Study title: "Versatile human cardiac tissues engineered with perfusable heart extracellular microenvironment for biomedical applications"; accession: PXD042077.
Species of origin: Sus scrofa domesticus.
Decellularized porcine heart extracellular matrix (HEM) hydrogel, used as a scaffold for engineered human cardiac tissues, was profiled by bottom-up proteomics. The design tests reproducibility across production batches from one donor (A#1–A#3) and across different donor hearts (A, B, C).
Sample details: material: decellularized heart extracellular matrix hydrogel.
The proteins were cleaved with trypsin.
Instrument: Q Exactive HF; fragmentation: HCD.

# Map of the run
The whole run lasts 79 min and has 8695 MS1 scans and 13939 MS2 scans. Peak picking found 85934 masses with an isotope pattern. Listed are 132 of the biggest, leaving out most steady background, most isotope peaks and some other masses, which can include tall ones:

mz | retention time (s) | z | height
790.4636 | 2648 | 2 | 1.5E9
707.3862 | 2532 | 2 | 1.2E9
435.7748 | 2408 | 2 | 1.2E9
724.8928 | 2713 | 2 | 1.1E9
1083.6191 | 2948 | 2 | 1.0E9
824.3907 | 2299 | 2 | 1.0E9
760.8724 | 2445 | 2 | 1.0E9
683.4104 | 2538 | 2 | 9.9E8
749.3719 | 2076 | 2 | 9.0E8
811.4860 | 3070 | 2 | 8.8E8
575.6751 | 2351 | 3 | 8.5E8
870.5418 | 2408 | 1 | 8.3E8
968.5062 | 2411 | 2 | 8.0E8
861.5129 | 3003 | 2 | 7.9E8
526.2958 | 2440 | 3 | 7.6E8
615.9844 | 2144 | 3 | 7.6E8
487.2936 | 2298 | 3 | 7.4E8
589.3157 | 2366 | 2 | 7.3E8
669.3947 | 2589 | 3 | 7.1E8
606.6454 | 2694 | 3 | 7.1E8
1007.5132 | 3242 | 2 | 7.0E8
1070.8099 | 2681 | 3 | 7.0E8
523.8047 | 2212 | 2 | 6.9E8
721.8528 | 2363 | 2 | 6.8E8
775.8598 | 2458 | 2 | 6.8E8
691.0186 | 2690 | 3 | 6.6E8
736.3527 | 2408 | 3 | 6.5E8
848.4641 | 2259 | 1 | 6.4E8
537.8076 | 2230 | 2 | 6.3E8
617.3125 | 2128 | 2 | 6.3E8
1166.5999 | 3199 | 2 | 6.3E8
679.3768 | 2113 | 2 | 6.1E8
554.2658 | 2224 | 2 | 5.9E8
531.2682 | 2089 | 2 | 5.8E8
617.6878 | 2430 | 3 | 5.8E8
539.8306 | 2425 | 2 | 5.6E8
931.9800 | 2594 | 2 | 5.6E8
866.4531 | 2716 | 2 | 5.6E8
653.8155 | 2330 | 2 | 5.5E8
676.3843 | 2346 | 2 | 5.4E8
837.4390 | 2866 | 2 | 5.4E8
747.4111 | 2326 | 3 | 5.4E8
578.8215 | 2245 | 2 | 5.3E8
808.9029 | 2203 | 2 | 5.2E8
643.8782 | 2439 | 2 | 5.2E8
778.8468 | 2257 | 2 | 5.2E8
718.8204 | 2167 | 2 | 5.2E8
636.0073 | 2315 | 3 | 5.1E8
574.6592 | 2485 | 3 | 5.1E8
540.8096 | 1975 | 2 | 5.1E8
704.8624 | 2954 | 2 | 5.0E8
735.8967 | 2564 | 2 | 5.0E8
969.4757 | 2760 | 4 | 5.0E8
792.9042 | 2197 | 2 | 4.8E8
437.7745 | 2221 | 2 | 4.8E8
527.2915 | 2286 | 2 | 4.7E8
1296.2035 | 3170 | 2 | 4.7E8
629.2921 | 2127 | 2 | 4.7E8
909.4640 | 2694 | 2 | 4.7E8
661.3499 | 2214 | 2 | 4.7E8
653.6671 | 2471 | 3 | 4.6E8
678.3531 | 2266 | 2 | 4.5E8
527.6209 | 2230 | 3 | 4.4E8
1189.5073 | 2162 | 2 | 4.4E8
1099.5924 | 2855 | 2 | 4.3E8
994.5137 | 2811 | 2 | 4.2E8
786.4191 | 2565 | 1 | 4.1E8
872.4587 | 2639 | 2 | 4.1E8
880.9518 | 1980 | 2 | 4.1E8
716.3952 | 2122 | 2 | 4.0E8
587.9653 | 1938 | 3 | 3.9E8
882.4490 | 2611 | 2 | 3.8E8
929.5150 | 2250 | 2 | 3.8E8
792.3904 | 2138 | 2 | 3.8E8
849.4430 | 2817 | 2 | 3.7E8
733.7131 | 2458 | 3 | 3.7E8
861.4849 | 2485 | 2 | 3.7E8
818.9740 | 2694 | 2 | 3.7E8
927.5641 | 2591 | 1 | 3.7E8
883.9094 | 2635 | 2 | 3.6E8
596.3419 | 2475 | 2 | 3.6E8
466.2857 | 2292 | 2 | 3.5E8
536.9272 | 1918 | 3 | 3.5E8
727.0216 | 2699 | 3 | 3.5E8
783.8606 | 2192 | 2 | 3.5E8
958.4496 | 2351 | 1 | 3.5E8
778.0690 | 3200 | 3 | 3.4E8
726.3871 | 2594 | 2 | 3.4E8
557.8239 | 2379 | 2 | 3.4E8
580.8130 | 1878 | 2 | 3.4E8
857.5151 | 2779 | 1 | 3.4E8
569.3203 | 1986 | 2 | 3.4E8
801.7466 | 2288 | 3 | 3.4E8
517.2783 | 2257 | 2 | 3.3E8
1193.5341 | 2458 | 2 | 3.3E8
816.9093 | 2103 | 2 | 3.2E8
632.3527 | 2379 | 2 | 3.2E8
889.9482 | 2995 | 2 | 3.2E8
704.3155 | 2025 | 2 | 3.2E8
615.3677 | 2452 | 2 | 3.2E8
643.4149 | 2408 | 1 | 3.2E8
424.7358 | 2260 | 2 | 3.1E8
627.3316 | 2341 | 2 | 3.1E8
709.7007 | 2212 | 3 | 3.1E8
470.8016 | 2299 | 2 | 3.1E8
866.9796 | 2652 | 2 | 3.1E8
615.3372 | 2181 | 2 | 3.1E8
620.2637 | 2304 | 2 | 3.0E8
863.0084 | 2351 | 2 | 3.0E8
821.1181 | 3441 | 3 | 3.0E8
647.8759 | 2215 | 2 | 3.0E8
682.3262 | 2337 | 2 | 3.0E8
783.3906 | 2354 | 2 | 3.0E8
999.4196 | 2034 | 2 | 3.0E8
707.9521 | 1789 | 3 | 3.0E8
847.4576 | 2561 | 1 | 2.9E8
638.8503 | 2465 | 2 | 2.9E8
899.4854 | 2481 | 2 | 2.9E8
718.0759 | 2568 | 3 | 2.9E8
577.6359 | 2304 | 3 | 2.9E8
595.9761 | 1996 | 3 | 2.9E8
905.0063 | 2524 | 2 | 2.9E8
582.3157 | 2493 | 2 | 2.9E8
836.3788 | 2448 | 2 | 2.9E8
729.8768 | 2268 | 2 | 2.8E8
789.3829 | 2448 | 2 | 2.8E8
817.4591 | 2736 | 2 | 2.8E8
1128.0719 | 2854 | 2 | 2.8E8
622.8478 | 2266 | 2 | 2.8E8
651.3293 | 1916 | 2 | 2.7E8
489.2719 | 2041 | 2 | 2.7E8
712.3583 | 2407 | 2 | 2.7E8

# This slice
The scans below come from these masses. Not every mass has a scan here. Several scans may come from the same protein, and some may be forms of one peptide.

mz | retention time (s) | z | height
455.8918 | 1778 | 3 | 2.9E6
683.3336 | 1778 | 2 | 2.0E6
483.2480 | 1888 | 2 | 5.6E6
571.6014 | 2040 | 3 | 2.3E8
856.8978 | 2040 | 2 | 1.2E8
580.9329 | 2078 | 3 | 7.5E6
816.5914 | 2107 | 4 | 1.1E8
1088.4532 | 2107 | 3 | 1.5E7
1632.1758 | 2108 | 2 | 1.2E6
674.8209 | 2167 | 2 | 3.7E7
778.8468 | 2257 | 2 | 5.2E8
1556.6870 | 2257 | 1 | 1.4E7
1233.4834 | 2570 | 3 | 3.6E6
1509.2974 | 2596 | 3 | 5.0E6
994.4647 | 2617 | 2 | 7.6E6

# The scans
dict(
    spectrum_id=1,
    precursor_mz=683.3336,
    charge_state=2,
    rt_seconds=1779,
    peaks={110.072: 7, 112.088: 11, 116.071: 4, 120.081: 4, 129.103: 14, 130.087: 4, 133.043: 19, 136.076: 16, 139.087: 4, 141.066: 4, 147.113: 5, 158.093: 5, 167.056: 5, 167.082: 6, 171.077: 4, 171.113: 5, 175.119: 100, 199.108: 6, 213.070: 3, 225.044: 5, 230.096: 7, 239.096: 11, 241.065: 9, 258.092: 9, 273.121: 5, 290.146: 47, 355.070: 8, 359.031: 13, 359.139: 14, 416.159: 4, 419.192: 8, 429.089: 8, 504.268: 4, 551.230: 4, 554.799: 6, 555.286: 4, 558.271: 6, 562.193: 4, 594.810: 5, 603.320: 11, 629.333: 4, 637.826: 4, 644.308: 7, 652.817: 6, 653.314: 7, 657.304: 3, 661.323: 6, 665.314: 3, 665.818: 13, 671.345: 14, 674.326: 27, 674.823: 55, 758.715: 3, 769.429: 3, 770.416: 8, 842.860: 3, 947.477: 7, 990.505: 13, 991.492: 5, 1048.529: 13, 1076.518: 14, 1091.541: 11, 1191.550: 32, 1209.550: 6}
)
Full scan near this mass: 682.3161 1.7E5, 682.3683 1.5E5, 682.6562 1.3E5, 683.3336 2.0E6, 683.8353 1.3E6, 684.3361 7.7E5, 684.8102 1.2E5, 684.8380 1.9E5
Matched peaks: 112.088 = imm. R-NH3 | 133.043 = a1 | 136.076 = imm. Y | 158.093 = y1-NH3 | 171.113 = int PT-CO | 175.119 = y1 | 199.108 = int PT | 230.096 = a2 | 258.092 = b2 | 273.121 = y2-NH3 | 290.146 = y2 | 359.139 = b3 | 416.159 = b4 | 419.192 = y3 | 504.268 = y8 2+ | 594.810 = y10-NH3 2+ | 603.320 = y10 2+ | 671.345 = y5-NH3 | 674.326 = p-H2O 2+ | 674.823 = p-NH3 2+ | 769.429 = y6-H2O | 770.416 = y6-NH3 | 947.477 = b8 | 990.505 = y8-NH3 | 1048.529 = a9 | 1076.518 = b9 | 1091.541 = y9-NH3 | 1191.550 = b10
ID: C(cam)PTGYVLREDR
Probability: 99%

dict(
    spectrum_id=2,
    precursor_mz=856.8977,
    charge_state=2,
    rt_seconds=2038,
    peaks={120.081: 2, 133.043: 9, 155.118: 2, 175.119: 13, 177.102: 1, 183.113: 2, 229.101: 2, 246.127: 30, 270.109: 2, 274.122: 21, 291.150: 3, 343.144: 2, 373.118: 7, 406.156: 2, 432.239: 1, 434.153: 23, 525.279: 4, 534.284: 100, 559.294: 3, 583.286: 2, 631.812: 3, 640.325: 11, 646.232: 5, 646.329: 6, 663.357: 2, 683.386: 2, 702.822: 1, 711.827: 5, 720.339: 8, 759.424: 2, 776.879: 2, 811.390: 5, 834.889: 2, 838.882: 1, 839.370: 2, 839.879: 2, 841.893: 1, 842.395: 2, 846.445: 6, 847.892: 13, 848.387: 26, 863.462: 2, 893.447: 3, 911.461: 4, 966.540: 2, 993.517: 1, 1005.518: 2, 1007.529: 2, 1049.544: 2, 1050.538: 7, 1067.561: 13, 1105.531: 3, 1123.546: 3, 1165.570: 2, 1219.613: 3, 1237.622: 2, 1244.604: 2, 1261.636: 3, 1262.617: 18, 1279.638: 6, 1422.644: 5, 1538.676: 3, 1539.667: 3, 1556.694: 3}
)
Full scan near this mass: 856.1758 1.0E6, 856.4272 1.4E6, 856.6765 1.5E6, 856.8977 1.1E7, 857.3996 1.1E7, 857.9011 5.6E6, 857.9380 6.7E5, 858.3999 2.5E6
Matched peaks: 120.081 = imm. F | 133.043 = a1 | 175.119 = y1 | 246.127 = a2 | 270.109 = int PDG | 274.122 = b2 | 373.118 = int C(cam)PD | 406.156 = a3 | 432.239 = y8 2+ | 434.153 = b3 | 525.279 = y10-H2O 2+ | 534.284 = y10 2+ | 559.294 = y5-NH3 | 583.286 = y11-NH3 2+ | 631.812 = y12-NH3 2+ | 640.325 = y12 2+ | 646.232 = b5 | 646.329 = y6-NH3 | 663.357 = y6 | 711.827 = y13-NH3 2+ | 720.339 = y13 2+ | 776.879 = y14 2+ | 846.445 = y8-NH3 | 847.892 = p-H2O 2+ | 848.387 = p-NH3 2+ | 993.517 = y9-NH3 | 1049.544 = y10-H2O | 1050.538 = y10-NH3 | 1067.561 = y10 | 1165.570 = y11-NH3 | 1261.636 = y12-H2O | 1262.617 = y12-NH3 | 1279.638 = y12 | 1422.644 = y13-NH3 | 1538.676 = b14 | 1539.667 = b14 isotope
ID: C(cam)LC(cam)PDGFSLSSTGRR
Probability: 99%

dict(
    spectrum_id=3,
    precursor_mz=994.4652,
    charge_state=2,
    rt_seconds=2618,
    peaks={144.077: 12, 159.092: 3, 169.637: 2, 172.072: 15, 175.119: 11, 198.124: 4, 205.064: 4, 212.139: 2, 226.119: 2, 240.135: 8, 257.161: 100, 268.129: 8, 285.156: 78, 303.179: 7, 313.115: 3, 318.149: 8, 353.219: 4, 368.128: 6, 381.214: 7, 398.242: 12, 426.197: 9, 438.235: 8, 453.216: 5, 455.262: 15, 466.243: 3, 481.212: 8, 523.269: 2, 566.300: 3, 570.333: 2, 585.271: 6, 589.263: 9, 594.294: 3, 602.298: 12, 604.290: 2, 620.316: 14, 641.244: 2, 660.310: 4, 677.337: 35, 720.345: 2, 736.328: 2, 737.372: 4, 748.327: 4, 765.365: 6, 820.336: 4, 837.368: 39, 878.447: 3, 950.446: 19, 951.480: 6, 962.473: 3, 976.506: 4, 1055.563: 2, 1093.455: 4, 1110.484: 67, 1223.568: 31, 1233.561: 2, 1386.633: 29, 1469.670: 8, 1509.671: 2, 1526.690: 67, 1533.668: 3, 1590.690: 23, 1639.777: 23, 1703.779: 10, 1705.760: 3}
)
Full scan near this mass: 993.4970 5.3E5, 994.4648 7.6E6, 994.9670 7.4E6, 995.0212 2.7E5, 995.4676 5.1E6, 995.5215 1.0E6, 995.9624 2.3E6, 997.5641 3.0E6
Matched peaks: 144.077 = a1 | 172.072 = b1 | 175.119 = y1 | 205.064 = int GM(ox) | 257.161 = a2 | 268.129 = b2-NH3 | 285.156 = b2 | 303.179 = y2 | 318.149 = int IGM(ox) | 368.128 = int GM(ox)Y | 381.214 = b3-NH3 | 398.242 = b3 | 438.235 = b4-NH3 | 455.262 = b4 | 466.243 = y3 | 481.212 = int IGM(ox)Y | 523.269 = y4 | 585.271 = b5-NH3 | 602.298 = b5 | 620.316 = y5 | 660.310 = y6-NH3 | 677.337 = y6 | 765.365 = b6 | 820.336 = y7-NH3 | 837.368 = y7 | 878.447 = b7 | 950.446 = y8 | 962.473 = p-CH4SO 2+ | 1093.455 = y9-NH3 | 1110.484 = y9 | 1223.568 = y10 | 1386.633 = y11 | 1469.670 = y12-CH4SO | 1526.690 = y13-CH4SO | 1533.668 = y12 | 1590.690 = y13 | 1639.777 = y14-CH4SO | 1703.779 = y14
ID: (cam)-NLIGM(ox)YIC(cam)IC(cam)GPGYQR
Probability: 60%

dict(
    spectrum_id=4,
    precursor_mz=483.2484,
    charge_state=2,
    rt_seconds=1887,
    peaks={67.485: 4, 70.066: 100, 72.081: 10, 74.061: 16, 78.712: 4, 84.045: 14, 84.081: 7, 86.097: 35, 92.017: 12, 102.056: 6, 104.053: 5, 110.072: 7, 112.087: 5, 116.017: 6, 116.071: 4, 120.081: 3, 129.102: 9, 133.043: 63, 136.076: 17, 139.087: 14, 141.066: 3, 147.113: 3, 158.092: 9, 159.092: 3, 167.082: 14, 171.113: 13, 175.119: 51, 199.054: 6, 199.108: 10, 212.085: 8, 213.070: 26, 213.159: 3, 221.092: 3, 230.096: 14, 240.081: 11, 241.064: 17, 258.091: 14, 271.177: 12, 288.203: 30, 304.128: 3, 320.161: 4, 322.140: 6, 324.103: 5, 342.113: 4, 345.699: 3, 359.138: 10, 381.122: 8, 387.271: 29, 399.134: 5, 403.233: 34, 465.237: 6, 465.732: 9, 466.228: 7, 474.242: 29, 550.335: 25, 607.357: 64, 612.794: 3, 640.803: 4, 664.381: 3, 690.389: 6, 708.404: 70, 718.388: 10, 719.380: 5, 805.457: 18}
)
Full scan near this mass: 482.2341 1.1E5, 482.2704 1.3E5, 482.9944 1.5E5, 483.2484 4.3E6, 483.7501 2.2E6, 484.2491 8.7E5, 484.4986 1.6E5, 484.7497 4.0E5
Compared with scan 1, this peptide measures about 400.17 Da lighter. Recurring here: scan 1's b2, b3 and y1. Shifted by that mass, divided by the ion's charge: scan 1's y10 2+ to 403.233 (y7 2+ here).
Matched peaks: 70.066 = imm. P | 72.081 = imm. V | 74.061 = imm. T | 86.097 = imm. L/I | 112.087 = imm. R-NH3 | 133.043 = a1 | 136.076 = imm. Y | 158.092 = y1-NH3 | 171.113 = int PT-CO | 175.119 = y1 | 199.108 = int PT | 213.159 = int VL | 221.092 = int GY | 230.096 = a2 | 240.081 = b2-H2O | 258.091 = b2 | 271.177 = y2-NH3 | 288.203 = y2 | 304.128 = int TGY-H2O | 320.161 = int GYV | 322.140 = int TGY | 345.699 = y6-H2O 2+ | 359.138 = b3 | 387.271 = y3 | 403.233 = y7 2+ | 474.242 = p-H2O 2+ | 550.335 = y4 | 607.357 = y5 | 690.389 = y6-H2O | 708.404 = y6 | 805.457 = y7
ID: C(cam)PTGYVLR
Probability: 99%

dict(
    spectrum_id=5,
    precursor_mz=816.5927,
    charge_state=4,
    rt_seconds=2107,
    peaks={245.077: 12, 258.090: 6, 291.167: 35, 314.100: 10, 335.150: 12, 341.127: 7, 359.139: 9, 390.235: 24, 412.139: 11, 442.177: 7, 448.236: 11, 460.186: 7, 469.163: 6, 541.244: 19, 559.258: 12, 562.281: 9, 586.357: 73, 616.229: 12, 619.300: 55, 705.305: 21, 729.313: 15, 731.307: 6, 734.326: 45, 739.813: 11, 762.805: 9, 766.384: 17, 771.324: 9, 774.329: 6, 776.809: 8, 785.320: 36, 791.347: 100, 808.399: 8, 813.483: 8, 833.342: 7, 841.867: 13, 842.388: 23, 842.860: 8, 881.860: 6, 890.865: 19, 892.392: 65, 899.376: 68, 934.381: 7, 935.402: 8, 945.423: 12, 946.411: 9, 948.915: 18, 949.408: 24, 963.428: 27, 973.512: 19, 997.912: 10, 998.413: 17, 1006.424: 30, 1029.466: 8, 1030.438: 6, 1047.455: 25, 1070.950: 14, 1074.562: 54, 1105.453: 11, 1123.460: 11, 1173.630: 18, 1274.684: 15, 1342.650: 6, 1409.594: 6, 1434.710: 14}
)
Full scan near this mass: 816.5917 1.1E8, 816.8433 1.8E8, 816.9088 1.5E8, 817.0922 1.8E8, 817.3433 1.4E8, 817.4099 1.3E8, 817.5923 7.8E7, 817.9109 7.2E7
Matched peaks: 245.077 = int DE | 335.150 = y2 | 412.139 = b3 | 448.236 = y3 | 469.163 = b4 | 562.281 = y4 | 616.229 = b5 | 619.300 = y5 | 705.305 = b12 2+ | 729.313 = b6 | 734.326 = y6 | 774.329 = y7-NH3 | 776.809 = b13-NH3 2+ | 785.320 = b13 2+ | 791.347 = y7 | 833.342 = b14-NH3 2+ | 841.867 = b14 2+ | 842.388 = b7 | 890.865 = b15-NH3 2+ | 892.392 = y8 | 899.376 = b15 2+ | 945.423 = y9-H2O | 946.411 = y9-NH3 | 948.915 = b16 2+ | 963.428 = y9 | 997.912 = b17-NH3 2+ | 998.413 = b17-NH3 2+ isotope | 1006.424 = b17 2+ | 1070.950 = b18 2+ | 1105.453 = y10-H2O | 1123.460 = y10 | 1409.594 = b12
ID: C(cam)NHGFILSHNNDC(cam)IDVDEC(cam)ATGN(deam)GNLC(cam)R
Probability: 99%

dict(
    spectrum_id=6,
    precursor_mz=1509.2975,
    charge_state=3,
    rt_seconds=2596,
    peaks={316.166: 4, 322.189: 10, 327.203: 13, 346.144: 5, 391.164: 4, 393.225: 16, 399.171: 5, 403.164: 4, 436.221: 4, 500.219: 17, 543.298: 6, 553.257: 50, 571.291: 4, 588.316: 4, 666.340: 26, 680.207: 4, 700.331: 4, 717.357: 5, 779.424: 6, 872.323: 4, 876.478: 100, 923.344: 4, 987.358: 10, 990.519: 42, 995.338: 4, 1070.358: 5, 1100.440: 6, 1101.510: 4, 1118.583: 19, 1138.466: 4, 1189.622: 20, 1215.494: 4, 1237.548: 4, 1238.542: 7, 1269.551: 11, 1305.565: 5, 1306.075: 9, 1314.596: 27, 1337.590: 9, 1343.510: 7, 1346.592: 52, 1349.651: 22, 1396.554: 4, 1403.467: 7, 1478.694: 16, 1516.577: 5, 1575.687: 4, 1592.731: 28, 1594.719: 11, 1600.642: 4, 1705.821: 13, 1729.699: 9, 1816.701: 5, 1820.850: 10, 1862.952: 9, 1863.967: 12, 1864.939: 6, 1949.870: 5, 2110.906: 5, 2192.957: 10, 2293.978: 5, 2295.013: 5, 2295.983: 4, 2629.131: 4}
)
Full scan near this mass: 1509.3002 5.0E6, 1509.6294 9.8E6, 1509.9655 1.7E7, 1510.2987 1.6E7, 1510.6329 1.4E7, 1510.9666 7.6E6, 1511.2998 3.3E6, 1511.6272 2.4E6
Matched peaks: -
ID: no peptide assigned

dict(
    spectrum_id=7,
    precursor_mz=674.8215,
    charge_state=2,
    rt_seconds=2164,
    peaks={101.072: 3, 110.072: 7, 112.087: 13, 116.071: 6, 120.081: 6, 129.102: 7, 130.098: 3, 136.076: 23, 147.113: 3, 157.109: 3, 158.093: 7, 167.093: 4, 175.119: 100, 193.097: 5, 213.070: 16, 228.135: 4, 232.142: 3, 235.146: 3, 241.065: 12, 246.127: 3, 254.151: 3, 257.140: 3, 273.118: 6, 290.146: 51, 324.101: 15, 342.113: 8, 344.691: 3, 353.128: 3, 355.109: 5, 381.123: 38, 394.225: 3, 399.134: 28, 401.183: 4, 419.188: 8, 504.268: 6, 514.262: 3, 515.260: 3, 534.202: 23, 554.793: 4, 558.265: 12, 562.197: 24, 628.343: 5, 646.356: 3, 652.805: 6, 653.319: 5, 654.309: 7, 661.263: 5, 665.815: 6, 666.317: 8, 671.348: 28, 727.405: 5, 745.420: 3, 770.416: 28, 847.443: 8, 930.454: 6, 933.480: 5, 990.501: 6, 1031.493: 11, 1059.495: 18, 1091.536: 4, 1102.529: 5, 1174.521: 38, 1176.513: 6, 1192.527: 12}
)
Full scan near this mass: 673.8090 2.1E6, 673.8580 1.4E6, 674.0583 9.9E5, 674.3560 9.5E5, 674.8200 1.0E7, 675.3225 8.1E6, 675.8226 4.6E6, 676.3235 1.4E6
Relative to scan 1, the neutral mass is about 17.02 Da lighter. The peaks in common include scan 1's y1, y2, y3 and y8 2+. Moved by the same mass: scan 1's b2 to 241.065, b3 to 342.113, b4 to 399.134, b8 to 930.454, b9 to 1059.495.
Matched peaks: 112.087 = imm. R-NH3 | 136.076 = imm. Y | 157.109 = y1-H2O | 158.093 = y1-NH3 | 175.119 = y1 | 213.070 = a2 | 241.065 = b2 | 273.118 = y2-NH3 | 290.146 = y2 | 324.101 = b3-H2O | 342.113 = b3 | 344.691 = y5 2+ | 381.123 = b4-H2O | 394.225 = y6 2+ | 399.134 = b4 | 401.183 = y3-H2O | 419.188 = y3 | 504.268 = y8 2+ | 514.262 = int LRED | 534.202 = a5 | 554.793 = y9 2+ | 558.265 = y4-NH3 | 562.197 = b5 | 661.263 = b6 | 665.815 = p-H2O 2+ | 666.317 = p-H2O 2+ isotope | 671.348 = y5-NH3 | 770.416 = y6-NH3 | 930.454 = b8 | 933.480 = y7-NH3 | 990.501 = y8-NH3 | 1031.493 = a9 | 1059.495 = b9 | 1174.521 = b10
ID: C(pyrocam)PTGYVLREDR
Probability: 75%

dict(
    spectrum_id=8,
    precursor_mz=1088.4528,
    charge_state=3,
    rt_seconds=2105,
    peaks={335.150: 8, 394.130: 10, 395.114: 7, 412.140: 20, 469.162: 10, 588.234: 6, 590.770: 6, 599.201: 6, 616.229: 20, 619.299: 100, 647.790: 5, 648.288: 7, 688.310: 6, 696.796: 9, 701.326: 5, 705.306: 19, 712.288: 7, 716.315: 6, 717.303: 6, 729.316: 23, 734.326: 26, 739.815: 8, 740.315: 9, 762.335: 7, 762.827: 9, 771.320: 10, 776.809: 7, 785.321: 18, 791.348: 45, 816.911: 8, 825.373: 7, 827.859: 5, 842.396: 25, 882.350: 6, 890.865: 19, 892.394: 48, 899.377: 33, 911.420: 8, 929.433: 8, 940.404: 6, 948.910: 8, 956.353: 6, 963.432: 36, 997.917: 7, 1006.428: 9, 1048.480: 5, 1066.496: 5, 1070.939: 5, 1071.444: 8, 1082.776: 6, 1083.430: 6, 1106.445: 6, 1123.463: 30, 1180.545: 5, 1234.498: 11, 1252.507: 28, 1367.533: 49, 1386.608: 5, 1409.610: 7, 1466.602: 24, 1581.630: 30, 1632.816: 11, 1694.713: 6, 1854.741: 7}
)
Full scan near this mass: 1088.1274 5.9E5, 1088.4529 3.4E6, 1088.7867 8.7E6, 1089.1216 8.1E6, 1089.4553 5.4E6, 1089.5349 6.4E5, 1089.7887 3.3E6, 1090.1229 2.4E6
Same neutral mass as scan 5, at another charge and at about the same time. Shared peaks include that scan's b18 2+, y2, y5, y6, y7, y8, y9 and y10.
Matched peaks: 335.150 = y2 | 394.130 = b3-H2O | 395.114 = b3-NH3 | 412.140 = b3 | 469.162 = b4 | 588.234 = a5 | 590.770 = b10 2+ | 599.201 = b5-NH3 | 616.229 = b5 | 619.299 = y5 | 647.790 = b11 2+ | 648.288 = b11 2+ isotope | 696.796 = b12-NH3 2+ | 705.306 = b12 2+ | 712.288 = b6-NH3 | 717.303 = y6-NH3 | 729.316 = b6 | 734.326 = y6 | 776.809 = b13-NH3 2+ | 785.321 = b13 2+ | 791.348 = y7 | 825.373 = b7-NH3 | 842.396 = b7 | 890.865 = b15-NH3 2+ | 892.394 = y8 | 899.377 = b15 2+ | 911.420 = b8-H2O | 929.433 = b8 | 940.404 = b16-NH3 2+ | 948.910 = b16 2+ | 963.432 = y9 | 997.917 = b17-NH3 2+ | 1006.428 = b17 2+ | 1048.480 = b9-H2O | 1066.496 = b9 | 1070.939 = b18 2+ | 1071.444 = b18 2+ isotope | 1082.776 = p-NH3 3+ | 1106.445 = y10-NH3 | 1123.463 = y10 | 1234.498 = y11-H2O | 1252.507 = y11 | 1367.533 = y12 | 1409.610 = b12 | 1466.602 = y13 | 1581.630 = y14 | 1694.713 = y15 | 1854.741 = y16
ID: C(cam)NHGFILSHNNDC(cam)IDVDEC(cam)ATGN(deam)GNLC(cam)R
Probability: 98%

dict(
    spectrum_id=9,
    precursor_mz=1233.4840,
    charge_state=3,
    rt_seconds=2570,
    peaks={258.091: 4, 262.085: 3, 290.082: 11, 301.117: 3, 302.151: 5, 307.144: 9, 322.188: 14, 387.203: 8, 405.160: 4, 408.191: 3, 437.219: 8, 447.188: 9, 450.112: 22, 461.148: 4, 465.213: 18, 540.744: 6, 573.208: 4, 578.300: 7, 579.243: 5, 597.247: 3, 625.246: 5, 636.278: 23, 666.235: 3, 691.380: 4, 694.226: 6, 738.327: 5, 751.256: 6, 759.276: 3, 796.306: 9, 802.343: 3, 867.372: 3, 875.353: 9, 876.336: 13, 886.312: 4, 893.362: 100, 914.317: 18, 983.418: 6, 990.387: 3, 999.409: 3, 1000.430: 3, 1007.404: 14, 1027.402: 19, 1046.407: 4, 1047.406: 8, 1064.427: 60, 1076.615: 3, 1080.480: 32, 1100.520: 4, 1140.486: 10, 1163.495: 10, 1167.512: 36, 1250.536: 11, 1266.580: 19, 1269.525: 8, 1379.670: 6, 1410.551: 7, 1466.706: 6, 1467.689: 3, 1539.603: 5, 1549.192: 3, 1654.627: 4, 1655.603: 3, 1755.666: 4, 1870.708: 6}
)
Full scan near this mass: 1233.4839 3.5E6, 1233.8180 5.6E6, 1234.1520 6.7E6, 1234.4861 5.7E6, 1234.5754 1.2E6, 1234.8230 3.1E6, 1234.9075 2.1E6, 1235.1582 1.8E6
Matched peaks: 258.091 = int C(cam)P | 262.085 = a2 | 290.082 = b2 | 301.117 = int EGN | 302.151 = int PFG | 307.144 = y2 | 405.160 = int C(cam)PF | 408.191 = y3 | 447.188 = y8 2+ | 450.112 = b3 | 461.148 = int GNEC(cam) | 465.213 = y4 | 578.300 = int PFGYI | 636.278 = y6 | 691.380 = int PFGYIL | 751.256 = b6 | 796.306 = y7 | 875.353 = y8-H2O | 876.336 = y8-NH3 | 893.362 = y8 | 914.317 = b7 | 990.387 = y9-NH3 | 999.409 = a8 | 1007.404 = y9 | 1027.402 = b8 | 1046.407 = y10-H2O | 1047.406 = y10-NH3 | 1064.427 = y10 | 1140.486 = b9 | 1163.495 = y11 | 1250.536 = y12 | 1269.525 = b10 | 1410.551 = y13 | 1539.603 = y14 | 1654.627 = y15 | 1755.666 = y16 | 1870.708 = y17
ID: C(cam)EC(cam)PFGYILEGNEC(cam)VDTDEC(cam)SVGNPC(cam)GNGTC(cam)K
Probability: 99%

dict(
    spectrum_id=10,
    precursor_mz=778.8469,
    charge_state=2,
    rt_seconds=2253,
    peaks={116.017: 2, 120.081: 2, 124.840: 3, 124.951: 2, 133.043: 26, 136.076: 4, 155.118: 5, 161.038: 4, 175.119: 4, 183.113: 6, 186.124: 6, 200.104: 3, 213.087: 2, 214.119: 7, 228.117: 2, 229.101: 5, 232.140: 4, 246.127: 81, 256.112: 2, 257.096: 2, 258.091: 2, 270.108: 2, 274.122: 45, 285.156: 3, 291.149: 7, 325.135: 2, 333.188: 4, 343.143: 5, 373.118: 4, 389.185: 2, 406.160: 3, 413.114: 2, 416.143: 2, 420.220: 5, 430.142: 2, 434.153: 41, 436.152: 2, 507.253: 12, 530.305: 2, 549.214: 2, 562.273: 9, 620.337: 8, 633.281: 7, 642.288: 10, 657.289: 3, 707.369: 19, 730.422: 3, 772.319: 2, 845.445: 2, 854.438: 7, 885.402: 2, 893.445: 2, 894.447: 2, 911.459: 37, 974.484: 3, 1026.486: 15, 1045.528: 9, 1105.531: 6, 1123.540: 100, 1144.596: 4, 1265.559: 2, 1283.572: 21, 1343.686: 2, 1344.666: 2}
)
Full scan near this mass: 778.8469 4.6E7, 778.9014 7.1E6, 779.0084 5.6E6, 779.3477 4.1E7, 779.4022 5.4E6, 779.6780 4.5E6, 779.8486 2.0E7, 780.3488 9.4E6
Relative to scan 2, the neutral mass is about 156.10 Da lighter. Shared peaks include that scan's b2, b3 and y1. Shifted by that mass, divided by the ion's charge: scan 2's y6 to 507.253 (y5 here), y10 to 911.459 (y9 here), y12 to 1123.540 (y11 here), y12 2+ to 562.273 (y11 2+ here), y13 2+ to 642.288 (y12 2+ here).
Matched peaks: 120.081 = imm. F | 133.043 = a1 | 175.119 = y1 | 213.087 = int PD | 232.140 = y2 | 246.127 = a2 | 256.112 = b2-H2O | 258.091 = int C(cam)P | 270.108 = int PDG | 274.122 = b2 | 333.188 = y3 | 373.118 = int C(cam)PD | 406.160 = a3 | 416.143 = b3-H2O | 420.220 = y4 | 430.142 = int C(cam)PDG | 434.153 = b3 | 507.253 = y5 | 562.273 = y11 2+ | 620.337 = y6 | 633.281 = y12-H2O 2+ | 642.288 = y12 2+ | 707.369 = y7 | 854.438 = y8 | 893.445 = y9-H2O | 894.447 = y9-H2O isotope | 911.459 = y9 | 1026.486 = y10 | 1105.531 = y11-H2O | 1123.540 = y11 | 1265.559 = y12-H2O | 1283.572 = y12
ID: C(cam)LC(cam)PDGFSLSSTGR
Probability: 99%

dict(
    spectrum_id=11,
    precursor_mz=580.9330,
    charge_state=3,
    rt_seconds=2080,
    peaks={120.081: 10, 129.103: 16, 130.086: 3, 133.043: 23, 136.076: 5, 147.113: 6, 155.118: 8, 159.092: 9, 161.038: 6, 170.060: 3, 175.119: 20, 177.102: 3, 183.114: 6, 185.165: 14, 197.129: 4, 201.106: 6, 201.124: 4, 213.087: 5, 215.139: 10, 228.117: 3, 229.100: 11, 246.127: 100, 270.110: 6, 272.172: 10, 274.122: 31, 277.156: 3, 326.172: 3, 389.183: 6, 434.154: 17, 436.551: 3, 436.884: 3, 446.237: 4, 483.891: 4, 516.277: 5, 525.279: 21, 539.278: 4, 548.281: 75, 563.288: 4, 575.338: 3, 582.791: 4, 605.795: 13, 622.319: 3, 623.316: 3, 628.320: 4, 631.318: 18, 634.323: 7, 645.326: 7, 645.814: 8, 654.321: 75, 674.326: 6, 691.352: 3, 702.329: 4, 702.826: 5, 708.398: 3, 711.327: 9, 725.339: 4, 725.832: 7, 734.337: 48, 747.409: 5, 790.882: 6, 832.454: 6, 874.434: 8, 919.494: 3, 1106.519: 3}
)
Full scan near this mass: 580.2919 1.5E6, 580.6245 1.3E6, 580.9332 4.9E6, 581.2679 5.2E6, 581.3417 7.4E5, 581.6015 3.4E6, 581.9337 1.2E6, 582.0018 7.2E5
Matched peaks: 120.081 = imm. F | 133.043 = a1 | 175.119 = y1 | 183.114 = int SL-H2O | 201.124 = int SL | 213.087 = int PD | 246.127 = a2 | 270.110 = int PDG | 274.122 = b2 | 434.154 = b3 | 436.551 = y12 3+ | 436.884 = y12 3+ isotope | 446.237 = y8 2+ | 539.278 = y10-H2O 2+ | 548.281 = y10 2+ | 605.795 = y11 2+ | 645.814 = y12-NH3 2+ | 654.321 = y12 2+ | 674.326 = y6-NH3 | 691.352 = y6 | 725.339 = y13-H2O 2+ | 734.337 = y13 2+ | 790.882 = y14 2+ | 874.434 = y8-NH3
ID: C(cam)LC(cam)PDGFSLS(fo)STGRR
Probability: 40%
Not ruled out: C(cam)LC(cam)PDGFSLSS(fo)TGRR - 40%; C(cam)LC(cam)PDGFSLSST(fo)GRR - 5%
Positional isomers that this scan does not fully resolve.

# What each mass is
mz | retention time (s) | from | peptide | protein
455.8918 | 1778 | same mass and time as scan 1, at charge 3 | C(cam)PTGYVLREDR | FBN1
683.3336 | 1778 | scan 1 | C(cam)PTGYVLREDR | FBN1
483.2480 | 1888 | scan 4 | C(cam)PTGYVLR | FBN1
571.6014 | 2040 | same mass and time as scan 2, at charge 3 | C(cam)LC(cam)PDGFSLSSTGRR | FBN1
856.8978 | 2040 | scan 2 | C(cam)LC(cam)PDGFSLSSTGRR | FBN1
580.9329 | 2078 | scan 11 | C(cam)LC(cam)PDGFSLS(fo)STGRR (site uncertain) | FBN1
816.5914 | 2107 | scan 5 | C(cam)NHGFILSHNNDC(cam)IDVDEC(cam)ATGN(deam)GNLC(cam)R | FBN1
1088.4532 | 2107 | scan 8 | C(cam)NHGFILSHNNDC(cam)IDVDEC(cam)ATGN(deam)GNLC(cam)R | FBN1
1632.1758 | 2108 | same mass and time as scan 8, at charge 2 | C(cam)NHGFILSHNNDC(cam)IDVDEC(cam)ATGN(deam)GNLC(cam)R | FBN1
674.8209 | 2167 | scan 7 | C(pyrocam)PTGYVLREDR (uncertain) | FBN1, if the peptide is right
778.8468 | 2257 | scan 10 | C(cam)LC(cam)PDGFSLSSTGR | FBN1
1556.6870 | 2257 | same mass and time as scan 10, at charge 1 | C(cam)LC(cam)PDGFSLSSTGR | FBN1
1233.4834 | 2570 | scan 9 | C(cam)EC(cam)PFGYILEGNEC(cam)VDTDEC(cam)SVGNPC(cam)GNGTC(cam)K | FBN1
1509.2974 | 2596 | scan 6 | unknown | -
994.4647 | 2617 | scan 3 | (cam)-NLIGM(ox)YIC(cam)IC(cam)GPGYQR (uncertain) | FBN1, if the peptide is right

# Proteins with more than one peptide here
- Scans 1, 2, 4, 5, 8, 9, 10 and 11: 6 peptides of Fibrillin-1 (FBN1, Q9TV36). These scans cover residues 1916-1943, 2038-2052, 2151-2182 and 2232-2242 of its 2871 residues. Scans 3 and 7 may belong here too.